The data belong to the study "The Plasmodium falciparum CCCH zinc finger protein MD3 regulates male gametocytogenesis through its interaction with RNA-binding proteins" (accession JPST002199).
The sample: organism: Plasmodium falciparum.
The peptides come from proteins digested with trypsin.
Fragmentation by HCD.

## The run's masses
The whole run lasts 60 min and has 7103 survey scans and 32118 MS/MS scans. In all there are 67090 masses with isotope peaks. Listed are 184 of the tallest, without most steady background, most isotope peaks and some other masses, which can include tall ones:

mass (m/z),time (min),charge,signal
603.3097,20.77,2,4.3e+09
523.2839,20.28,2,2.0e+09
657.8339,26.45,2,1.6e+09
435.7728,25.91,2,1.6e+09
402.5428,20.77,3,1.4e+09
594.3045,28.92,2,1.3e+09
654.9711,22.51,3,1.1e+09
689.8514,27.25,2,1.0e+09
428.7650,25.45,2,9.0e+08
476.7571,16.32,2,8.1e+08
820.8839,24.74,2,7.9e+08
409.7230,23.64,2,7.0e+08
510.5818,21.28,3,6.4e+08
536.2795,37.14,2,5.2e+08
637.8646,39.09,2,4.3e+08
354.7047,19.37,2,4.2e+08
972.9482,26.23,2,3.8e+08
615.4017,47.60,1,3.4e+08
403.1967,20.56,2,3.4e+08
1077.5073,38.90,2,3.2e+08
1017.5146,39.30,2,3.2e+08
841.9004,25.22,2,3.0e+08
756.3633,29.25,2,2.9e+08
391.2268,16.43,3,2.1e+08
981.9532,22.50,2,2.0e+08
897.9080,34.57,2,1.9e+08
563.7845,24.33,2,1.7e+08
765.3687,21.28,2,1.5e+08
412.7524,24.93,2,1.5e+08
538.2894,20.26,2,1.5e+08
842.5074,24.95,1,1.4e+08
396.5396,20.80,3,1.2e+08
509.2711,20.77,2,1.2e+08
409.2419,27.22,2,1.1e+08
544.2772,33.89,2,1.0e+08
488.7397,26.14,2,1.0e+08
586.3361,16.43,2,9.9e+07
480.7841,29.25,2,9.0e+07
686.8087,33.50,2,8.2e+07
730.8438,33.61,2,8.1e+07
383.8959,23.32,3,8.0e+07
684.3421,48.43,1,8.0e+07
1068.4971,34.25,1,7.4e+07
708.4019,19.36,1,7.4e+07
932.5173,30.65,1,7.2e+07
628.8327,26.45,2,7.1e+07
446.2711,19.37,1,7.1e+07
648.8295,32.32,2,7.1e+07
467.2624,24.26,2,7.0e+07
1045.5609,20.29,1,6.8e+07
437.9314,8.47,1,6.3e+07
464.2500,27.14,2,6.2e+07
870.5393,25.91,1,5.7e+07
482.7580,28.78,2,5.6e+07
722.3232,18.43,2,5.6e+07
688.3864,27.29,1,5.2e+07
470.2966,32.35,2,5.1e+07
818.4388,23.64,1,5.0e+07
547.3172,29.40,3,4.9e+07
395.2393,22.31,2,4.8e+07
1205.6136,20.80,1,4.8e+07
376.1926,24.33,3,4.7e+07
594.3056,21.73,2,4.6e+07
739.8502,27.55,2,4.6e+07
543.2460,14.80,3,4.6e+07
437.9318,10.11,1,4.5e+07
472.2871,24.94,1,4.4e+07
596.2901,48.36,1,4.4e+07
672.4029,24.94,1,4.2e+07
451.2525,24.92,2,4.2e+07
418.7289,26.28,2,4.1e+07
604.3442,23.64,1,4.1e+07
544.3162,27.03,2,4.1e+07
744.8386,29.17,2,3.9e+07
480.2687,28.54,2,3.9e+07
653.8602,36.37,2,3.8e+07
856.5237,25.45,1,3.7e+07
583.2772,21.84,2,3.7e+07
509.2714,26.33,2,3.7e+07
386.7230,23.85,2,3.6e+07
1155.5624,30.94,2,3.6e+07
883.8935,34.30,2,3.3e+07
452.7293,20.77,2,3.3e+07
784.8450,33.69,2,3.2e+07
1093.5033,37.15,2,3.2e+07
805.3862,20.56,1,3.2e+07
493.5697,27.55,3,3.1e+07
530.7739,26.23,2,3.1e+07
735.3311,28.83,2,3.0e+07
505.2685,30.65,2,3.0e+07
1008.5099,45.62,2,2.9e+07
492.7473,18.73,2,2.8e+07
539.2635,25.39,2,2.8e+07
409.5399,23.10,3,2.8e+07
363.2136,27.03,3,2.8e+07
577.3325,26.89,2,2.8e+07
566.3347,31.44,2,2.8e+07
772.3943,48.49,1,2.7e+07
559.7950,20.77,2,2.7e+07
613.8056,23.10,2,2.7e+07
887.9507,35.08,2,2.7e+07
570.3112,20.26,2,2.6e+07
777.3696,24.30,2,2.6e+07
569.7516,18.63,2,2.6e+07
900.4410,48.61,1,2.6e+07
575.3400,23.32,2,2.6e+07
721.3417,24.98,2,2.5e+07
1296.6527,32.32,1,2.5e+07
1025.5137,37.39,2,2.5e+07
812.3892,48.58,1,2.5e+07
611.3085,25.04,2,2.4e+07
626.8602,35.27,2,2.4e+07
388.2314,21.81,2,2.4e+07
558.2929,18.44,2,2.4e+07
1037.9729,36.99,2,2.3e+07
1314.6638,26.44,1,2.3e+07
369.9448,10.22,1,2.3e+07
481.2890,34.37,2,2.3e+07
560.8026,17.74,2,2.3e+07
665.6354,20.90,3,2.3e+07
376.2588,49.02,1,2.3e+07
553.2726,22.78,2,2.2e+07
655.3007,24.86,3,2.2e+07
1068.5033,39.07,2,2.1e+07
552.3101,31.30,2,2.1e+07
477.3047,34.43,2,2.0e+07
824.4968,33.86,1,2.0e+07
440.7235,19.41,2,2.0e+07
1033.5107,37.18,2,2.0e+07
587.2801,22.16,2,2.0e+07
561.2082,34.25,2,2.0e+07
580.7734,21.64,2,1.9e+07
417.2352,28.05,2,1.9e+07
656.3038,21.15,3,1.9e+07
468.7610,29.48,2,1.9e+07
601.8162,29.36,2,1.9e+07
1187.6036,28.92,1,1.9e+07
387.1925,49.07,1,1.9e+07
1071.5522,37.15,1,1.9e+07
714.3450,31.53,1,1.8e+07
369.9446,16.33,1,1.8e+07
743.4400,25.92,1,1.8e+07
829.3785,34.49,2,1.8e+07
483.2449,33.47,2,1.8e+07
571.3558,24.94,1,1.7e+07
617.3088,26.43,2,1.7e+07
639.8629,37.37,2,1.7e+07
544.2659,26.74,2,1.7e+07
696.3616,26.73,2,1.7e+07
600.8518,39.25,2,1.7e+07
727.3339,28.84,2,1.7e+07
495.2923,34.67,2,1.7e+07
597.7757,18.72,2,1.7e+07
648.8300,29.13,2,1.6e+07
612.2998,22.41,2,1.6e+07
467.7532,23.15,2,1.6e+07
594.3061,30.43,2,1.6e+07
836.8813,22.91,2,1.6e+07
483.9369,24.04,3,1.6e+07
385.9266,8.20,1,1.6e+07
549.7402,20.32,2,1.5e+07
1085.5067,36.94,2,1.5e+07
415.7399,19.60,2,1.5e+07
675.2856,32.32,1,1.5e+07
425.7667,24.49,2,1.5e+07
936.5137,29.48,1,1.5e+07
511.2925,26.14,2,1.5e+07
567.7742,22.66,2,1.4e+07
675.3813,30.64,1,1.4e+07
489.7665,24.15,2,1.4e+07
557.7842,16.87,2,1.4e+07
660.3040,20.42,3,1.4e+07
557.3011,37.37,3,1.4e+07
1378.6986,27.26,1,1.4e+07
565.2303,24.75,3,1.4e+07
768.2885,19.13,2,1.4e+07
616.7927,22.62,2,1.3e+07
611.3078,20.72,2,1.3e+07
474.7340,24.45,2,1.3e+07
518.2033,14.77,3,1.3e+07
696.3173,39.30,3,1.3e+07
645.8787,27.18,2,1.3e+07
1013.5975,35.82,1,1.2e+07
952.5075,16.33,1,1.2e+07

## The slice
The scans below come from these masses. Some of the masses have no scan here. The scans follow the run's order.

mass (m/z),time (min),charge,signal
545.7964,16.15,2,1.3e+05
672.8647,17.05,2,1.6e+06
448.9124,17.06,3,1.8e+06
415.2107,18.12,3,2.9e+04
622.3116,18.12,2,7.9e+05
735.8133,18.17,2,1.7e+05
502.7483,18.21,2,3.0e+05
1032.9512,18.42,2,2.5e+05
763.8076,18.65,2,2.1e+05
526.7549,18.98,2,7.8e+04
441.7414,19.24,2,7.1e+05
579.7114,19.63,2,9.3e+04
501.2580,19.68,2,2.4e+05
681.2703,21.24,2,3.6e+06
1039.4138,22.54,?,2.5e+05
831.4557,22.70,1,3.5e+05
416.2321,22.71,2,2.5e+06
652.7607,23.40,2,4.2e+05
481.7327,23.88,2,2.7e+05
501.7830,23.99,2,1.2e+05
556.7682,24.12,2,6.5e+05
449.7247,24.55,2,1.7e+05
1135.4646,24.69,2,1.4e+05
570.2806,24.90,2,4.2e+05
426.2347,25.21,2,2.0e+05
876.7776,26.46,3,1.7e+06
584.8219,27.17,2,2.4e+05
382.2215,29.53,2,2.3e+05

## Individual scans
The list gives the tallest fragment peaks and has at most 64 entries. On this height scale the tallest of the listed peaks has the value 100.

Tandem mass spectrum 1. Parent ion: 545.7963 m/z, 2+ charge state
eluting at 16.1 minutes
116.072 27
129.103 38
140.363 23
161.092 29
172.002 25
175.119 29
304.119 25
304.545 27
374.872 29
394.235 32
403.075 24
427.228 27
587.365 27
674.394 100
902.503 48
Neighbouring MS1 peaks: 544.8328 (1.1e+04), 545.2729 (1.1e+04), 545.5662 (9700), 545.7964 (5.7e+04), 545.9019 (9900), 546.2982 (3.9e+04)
Annotated peaks:
161.092  a2
175.119  y1
304.119  b3
587.365  y5
674.394  y6
902.503  y8
Call: STDISGINKR
Probability correct: 0.99
Lower-ranked matches: -

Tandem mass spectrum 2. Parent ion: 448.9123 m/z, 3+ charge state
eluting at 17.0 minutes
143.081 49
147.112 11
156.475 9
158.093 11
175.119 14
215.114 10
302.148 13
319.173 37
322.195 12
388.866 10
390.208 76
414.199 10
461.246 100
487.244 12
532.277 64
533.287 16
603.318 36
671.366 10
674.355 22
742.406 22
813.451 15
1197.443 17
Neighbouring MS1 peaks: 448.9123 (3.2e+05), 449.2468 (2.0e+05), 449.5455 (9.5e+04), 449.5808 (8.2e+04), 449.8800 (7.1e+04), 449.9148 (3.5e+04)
Annotated peaks:
143.081  int. AA
158.093  y1-NH3
175.119  y1
215.114  y2-NH3
302.148  y3-NH3
319.173  y3
390.208  y4
461.246  y5
487.244  b4
532.277  y6
603.318  y7
671.366  b6
674.355  y8
742.406  b7
813.451  b8
Call: TKEQIAAAAAASGR
Probability correct: 0.99
Lower-ranked matches: -

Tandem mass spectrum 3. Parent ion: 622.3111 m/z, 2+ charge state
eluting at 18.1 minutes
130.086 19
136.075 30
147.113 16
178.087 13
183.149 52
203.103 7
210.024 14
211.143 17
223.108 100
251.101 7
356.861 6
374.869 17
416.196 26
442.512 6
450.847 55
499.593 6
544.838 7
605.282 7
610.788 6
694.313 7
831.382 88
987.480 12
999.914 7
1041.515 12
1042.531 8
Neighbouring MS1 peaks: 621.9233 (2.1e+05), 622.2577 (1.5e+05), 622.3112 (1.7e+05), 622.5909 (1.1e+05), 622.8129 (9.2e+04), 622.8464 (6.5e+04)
Annotated peaks:
130.086  y1-NH3
147.113  y1
203.103  b2
416.196  y7^2
605.282  y5
831.382  y7
1041.515  y9
Call: TTPLPENTNEK
Probability correct: 0.90
Lower-ranked matches: -

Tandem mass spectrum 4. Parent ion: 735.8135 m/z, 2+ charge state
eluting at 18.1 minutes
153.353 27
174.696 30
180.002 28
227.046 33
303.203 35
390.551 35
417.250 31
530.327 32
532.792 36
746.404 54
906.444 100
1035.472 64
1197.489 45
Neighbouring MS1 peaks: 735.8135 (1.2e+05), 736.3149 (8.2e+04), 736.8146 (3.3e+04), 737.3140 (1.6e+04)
Annotated peaks:
303.203  y3
417.250  y4
530.327  y5
746.404  y7
906.444  y8
1035.472  y9
Call: SSTC(cam)EC(cam)TDINGVK
Probability correct: 0.50
Lower-ranked matches: SSTC(cam)EC(cam)TDLNGVK (confidence 0.50)

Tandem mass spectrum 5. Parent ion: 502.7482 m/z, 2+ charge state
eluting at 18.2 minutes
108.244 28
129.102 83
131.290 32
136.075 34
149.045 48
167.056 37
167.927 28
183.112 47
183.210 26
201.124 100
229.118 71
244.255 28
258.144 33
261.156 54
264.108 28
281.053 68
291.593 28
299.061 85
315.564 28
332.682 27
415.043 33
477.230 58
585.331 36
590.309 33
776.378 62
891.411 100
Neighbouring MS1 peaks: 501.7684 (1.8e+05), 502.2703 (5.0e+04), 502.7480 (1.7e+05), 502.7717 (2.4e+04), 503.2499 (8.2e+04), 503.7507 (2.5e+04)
Annotated peaks:
129.102  y1-H2O
201.124  a2
229.118  b2
261.156  y2
477.230  y4
590.309  y5
776.378  y7
891.411  y8
Call: IDADISENK
Probability correct: 0.99
Lower-ranked matches: -

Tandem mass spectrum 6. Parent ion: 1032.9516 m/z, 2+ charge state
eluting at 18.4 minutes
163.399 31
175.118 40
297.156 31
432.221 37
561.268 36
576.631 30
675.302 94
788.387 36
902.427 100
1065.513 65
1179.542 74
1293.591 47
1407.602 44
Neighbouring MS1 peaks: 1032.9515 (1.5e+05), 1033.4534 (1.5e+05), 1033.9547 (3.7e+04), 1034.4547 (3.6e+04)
Annotated peaks:
175.118  y1
297.156  b3-H2O
432.221  y3
561.268  y4
675.302  y5
788.387  y6
902.427  y7
1065.513  y8
1179.542  y9
1293.591  y10
1407.602  y11
Call: ISNDNNNNNYNLNEQER
Probability correct: 0.99
Lower-ranked matches: -

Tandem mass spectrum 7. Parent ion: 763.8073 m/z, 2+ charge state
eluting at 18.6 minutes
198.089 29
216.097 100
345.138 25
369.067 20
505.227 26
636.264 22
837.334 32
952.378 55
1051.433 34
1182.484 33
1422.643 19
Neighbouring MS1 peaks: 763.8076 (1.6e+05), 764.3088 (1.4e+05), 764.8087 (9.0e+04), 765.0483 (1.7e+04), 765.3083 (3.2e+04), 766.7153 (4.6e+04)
Annotated peaks:
198.089  b2-H2O
216.097  b2
345.138  b3
505.227  y4
636.264  y5
837.334  y7
952.378  y8
1051.433  y9
1182.484  y10
Call: NTEMVDSNMNDEK
Probability correct: 0.99
Lower-ranked matches: -

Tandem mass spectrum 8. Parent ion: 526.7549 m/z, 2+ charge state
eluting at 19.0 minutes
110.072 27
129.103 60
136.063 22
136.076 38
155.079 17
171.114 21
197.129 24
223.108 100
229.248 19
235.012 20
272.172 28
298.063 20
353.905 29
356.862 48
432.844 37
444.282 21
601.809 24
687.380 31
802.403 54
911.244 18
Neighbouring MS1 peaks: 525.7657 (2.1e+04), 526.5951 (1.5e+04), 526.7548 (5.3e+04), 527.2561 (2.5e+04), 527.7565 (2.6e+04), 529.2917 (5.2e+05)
Annotated peaks:
136.076  imm. Y
223.108  a2
272.172  y2
687.380  y6
802.403  y7
Call: SYDNSTIPR
Probability correct: 0.90
Lower-ranked matches: -

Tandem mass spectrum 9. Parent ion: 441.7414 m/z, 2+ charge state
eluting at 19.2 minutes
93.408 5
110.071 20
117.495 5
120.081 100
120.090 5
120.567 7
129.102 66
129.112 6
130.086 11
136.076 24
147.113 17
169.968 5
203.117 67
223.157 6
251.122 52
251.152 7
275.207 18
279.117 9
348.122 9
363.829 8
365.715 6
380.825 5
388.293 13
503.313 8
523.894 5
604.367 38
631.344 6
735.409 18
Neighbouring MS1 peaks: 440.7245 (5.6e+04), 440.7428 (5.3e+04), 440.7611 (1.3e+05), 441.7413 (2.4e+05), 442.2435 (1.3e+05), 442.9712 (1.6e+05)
Annotated peaks:
120.081  imm. F
129.102  y1-H2O
130.086  y1-NH3
147.113  y1
251.122  a2
275.207  y2
279.117  b2
348.122  int. MTD
388.293  y3
604.367  y5
735.409  y6
Call: FMTDIKK
Probability correct: 0.99
Lower-ranked matches: -

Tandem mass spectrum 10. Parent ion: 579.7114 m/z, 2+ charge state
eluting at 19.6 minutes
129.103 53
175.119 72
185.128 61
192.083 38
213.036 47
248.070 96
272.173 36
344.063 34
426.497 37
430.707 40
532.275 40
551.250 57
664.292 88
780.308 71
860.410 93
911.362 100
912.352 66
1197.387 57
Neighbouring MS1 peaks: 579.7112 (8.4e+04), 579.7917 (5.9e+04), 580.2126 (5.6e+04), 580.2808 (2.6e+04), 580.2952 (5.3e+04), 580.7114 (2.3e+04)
Annotated peaks:
175.119  y1
248.070  b2
551.250  y4
780.308  y6
911.362  y7
Call: SC(cam)MNDMNMR
Probability correct: 0.99
Lower-ranked matches: -

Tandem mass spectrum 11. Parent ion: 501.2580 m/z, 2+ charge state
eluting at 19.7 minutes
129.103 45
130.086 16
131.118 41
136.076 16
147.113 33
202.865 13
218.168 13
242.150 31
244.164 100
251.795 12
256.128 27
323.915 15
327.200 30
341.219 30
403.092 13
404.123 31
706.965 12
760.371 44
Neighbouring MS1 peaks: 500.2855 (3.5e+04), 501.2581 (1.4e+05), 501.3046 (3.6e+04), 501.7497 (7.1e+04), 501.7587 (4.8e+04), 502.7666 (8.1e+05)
Annotated peaks:
129.103  y1-H2O
130.086  y1-NH3
147.113  y1
242.150  b2
244.164  y2
404.123  int. C(cam)QD
760.371  y6
Call: IQLC(cam)QDPK
Probability correct: 0.90
Lower-ranked matches: -

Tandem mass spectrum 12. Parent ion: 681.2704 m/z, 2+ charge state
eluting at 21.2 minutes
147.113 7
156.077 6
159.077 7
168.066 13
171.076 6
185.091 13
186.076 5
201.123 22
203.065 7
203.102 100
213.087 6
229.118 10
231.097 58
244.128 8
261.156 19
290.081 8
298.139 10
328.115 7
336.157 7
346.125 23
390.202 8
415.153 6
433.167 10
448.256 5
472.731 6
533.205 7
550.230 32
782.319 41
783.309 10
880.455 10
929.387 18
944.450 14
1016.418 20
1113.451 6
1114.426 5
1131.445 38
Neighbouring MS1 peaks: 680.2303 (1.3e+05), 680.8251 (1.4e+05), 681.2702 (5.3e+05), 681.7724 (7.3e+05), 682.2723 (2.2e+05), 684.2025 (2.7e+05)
Annotated peaks:
147.113  y1
203.065  int. DS
203.102  a2
213.087  b2-H2O
231.097  b2
244.128  y2-NH3
261.156  y2
290.081  int. C(cam)E
328.115  b3-H2O
336.157  int. SFT
346.125  b3
390.202  y3
533.205  y4-NH3
550.230  y4
782.319  y6
929.387  y7
1016.418  y8
1114.426  y9-NH3
1131.445  y9
Call: TEDSFTMC(cam)ENK
Probability correct: 0.99
Lower-ranked matches: -

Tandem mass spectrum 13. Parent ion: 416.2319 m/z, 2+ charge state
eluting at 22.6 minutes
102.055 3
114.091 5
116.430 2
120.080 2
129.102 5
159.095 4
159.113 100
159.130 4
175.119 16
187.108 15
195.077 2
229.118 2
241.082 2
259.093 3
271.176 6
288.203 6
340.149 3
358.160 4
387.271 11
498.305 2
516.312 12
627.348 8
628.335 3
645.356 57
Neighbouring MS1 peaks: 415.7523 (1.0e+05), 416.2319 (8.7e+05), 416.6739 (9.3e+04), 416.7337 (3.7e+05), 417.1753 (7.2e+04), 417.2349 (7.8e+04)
Annotated peaks:
102.055  imm. E
159.113  a2
175.119  y1
187.108  b2
229.118  int. VE
241.082  int. EE-H2O
259.093  int. EE
271.176  y2-NH3
288.203  y2
340.149  int. VEE-H2O
358.160  int. VEE
387.271  y3
498.305  y4-H2O
516.312  y4
627.348  y5-H2O
628.335  y5-NH3
645.356  y5
Call: SVEEVLR
Probability correct: 0.99
Lower-ranked matches: -

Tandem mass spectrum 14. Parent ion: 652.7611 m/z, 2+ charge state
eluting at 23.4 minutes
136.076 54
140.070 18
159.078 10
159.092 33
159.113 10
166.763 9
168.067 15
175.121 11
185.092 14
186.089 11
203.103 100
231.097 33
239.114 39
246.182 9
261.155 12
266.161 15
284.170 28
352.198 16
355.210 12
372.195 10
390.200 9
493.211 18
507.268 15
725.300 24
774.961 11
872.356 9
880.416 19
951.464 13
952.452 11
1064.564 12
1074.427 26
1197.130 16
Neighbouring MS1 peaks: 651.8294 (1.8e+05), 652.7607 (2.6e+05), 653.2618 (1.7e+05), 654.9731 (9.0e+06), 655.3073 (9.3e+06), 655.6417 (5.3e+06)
Against scan 12, the neutral mass is about 57.02 Da lighter. Shared peaks include scan 12's b2, y2 and y3. Moved by the same mass: scan 12's y4 to 493.211, y6 to 725.300, y7 to 872.356, y9 to 1074.427.
Annotated peaks:
203.103  a2
231.097  b2
261.155  y2
372.195  y3-H2O
390.200  y3
493.211  y4
725.300  y6
872.356  y7
1074.427  y9
Call: TEDSFTMCENK
Probability correct: 0.99
Lower-ranked matches: -

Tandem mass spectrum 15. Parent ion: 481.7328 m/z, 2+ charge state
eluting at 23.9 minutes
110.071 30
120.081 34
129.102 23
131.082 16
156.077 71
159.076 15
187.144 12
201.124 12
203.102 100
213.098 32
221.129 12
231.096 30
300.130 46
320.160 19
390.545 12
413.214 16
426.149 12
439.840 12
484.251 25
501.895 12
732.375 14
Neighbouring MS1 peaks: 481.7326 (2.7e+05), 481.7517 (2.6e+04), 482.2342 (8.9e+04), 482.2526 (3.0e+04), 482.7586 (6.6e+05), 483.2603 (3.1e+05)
Annotated peaks:
110.071  imm. H
120.081  imm. F
156.077  y1
201.124  int. IS
203.102  a2
213.098  y2
231.096  b2
300.130  y3
320.160  int. TFA
413.214  y4
484.251  y5
Call: TETFAISGH
Probability correct: 0.99
Lower-ranked matches: -

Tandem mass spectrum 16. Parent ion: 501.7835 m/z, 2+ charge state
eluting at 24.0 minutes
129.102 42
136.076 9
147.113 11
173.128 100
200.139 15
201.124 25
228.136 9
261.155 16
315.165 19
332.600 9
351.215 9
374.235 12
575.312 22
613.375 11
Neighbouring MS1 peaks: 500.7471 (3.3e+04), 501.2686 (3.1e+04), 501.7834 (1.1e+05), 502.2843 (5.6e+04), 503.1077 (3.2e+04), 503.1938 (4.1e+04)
Annotated peaks:
129.102  y1-H2O
147.113  y1
173.128  a2
201.124  b2
261.155  y2
315.165  b3
374.235  y3
575.312  y5
Call: SINISNINK
Probability correct: 0.99
Lower-ranked matches: -

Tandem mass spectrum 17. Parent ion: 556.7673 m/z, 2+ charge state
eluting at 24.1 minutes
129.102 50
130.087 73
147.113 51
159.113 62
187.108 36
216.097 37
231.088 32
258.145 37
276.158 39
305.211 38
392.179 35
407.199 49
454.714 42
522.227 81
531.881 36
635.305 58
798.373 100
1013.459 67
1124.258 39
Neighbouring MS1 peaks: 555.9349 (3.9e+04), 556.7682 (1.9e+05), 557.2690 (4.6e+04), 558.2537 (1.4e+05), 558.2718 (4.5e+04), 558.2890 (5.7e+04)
Annotated peaks:
129.102  y1-H2O
130.087  y1-NH3
147.113  y1
159.113  a2
187.108  b2
216.097  int. SQ
258.145  y2-H2O
276.158  y2
392.179  int. YLD
407.199  y3
454.714  y7-H2O^2
522.227  y4
635.305  y5
798.373  y6
1013.459  y8
Call: VSQYLDMEK
Probability correct: 0.99
Lower-ranked matches: -

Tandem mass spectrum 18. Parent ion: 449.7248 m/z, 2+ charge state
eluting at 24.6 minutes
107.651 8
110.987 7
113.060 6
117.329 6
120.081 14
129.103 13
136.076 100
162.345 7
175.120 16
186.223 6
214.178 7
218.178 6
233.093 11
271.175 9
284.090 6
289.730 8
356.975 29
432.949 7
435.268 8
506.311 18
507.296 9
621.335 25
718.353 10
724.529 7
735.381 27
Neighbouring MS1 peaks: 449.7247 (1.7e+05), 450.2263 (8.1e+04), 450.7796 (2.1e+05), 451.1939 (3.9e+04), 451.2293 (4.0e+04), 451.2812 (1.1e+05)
Annotated peaks:
120.081  imm. F
136.076  imm. Y
175.120  y1
271.175  y2-NH3
435.268  y3
506.311  y4
621.335  y5
718.353  y6-NH3
735.381  y6
Call: YNDAFIR
Probability correct: 0.99
Lower-ranked matches: -

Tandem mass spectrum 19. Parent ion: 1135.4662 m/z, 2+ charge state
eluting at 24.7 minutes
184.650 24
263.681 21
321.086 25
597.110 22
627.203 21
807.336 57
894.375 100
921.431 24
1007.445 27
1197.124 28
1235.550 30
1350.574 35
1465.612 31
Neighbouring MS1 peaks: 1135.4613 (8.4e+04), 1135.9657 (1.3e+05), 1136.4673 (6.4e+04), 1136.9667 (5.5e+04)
Annotated peaks:
807.336  y7
894.375  y8
1007.445  y9
1235.550  y11
1350.574  y12
1465.612  y13
Call: MSGIGNNMDDNNISGENNMSR
Probability correct: 0.90
Lower-ranked matches: -

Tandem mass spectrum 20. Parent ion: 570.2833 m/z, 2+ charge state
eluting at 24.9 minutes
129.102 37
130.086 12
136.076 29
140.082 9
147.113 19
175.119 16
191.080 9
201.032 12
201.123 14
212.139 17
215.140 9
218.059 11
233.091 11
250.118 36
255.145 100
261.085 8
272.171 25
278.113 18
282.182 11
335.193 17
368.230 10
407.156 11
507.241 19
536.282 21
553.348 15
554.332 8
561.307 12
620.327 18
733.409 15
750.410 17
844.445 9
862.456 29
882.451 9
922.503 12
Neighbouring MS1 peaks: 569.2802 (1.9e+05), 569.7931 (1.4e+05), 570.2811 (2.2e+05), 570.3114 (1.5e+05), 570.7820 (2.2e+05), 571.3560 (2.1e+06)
Annotated peaks:
129.102  y1-H2O
130.086  y1-NH3
136.076  imm. Y
147.113  y1
250.118  a2
261.085  b2-NH3
278.113  b2
335.193  y3
407.156  b3
507.241  y5
620.327  y6
733.409  y7
844.445  y8-H2O
862.456  y8
Call: NYELIGDTSK
Probability correct: 0.99
Lower-ranked matches: -

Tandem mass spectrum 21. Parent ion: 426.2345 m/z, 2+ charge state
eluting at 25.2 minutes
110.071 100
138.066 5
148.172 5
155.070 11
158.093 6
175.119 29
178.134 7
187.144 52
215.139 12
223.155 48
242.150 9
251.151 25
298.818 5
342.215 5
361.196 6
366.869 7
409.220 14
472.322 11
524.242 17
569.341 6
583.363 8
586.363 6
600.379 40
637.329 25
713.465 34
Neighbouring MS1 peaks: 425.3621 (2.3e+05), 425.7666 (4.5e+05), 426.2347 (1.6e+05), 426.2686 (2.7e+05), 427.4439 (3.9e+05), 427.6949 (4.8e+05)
Annotated peaks:
158.093  y1-NH3
175.119  y1
187.144  a2
215.139  b2
409.220  y3
524.242  y4
637.329  y5
Call: TLIDYAR
Probability correct: 0.80
Lower-ranked matches: -

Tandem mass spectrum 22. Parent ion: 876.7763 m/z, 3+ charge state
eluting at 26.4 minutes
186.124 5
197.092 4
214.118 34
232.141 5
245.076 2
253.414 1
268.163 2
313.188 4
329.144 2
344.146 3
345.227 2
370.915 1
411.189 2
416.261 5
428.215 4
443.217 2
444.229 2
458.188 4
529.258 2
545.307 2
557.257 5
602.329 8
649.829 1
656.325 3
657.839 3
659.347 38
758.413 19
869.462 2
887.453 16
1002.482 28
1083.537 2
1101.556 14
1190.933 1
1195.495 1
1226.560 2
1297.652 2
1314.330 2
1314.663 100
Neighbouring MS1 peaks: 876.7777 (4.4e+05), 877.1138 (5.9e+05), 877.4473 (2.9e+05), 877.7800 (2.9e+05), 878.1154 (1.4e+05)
Annotated peaks:
186.124  a2
197.092  b2-NH3
214.118  b2
443.217  b4
657.839  y11^2
1297.652  b12-NH3
1314.663  b12
Call: NVTQNIQSTQLSSNINTNYVPHR
Probability correct: 0.60
Lower-ranked matches: -

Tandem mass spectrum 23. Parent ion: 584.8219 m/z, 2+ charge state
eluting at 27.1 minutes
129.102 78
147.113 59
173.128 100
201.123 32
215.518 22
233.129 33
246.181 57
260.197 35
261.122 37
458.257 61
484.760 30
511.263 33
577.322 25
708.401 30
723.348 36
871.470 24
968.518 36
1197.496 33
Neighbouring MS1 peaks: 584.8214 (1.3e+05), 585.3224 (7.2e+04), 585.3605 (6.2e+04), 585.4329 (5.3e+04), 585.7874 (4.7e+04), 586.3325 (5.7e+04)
Annotated peaks:
129.102  y1-H2O
147.113  y1
173.128  a2
201.123  b2
233.129  int. PY-CO
246.181  y2
261.122  int. PY
458.257  y4
484.760  y8^2
511.263  int. PYIH
708.401  y6
723.348  int. PYIHPD
871.470  y7
968.518  y8
Call: SIPYIHPDVK
Probability correct: 0.99
Lower-ranked matches: -

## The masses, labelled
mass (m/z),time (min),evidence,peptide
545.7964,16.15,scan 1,STDISGINKR
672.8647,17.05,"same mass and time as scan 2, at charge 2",TKEQIAAAAAASGR
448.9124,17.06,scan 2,TKEQIAAAAAASGR
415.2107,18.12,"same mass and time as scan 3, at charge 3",TTPLPENTNEK
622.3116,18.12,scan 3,TTPLPENTNEK
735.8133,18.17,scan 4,SSTC(cam)EC(cam)TDINGVK (I or L uncertain)
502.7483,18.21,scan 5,IDADISENK
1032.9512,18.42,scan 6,ISNDNNNNNYNLNEQER
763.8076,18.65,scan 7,NTEMVDSNMNDEK
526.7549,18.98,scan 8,SYDNSTIPR
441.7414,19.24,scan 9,FMTDIKK
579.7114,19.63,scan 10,SC(cam)MNDMNMR
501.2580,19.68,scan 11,IQLC(cam)QDPK
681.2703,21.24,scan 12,TEDSFTMC(cam)ENK
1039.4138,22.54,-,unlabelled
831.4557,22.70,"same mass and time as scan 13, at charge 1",SVEEVLR
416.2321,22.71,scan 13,SVEEVLR
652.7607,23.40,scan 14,TEDSFTMCENK
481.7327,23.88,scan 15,TETFAISGH
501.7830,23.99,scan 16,SINISNINK
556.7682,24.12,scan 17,VSQYLDMEK
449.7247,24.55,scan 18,YNDAFIR
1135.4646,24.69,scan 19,MSGIGNNMDDNNISGENNMSR
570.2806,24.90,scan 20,NYELIGDTSK
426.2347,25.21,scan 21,TLIDYAR (uncertain)
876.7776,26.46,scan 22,NVTQNIQSTQLSSNINTNYVPHR (uncertain)
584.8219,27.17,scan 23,SIPYIHPDVK
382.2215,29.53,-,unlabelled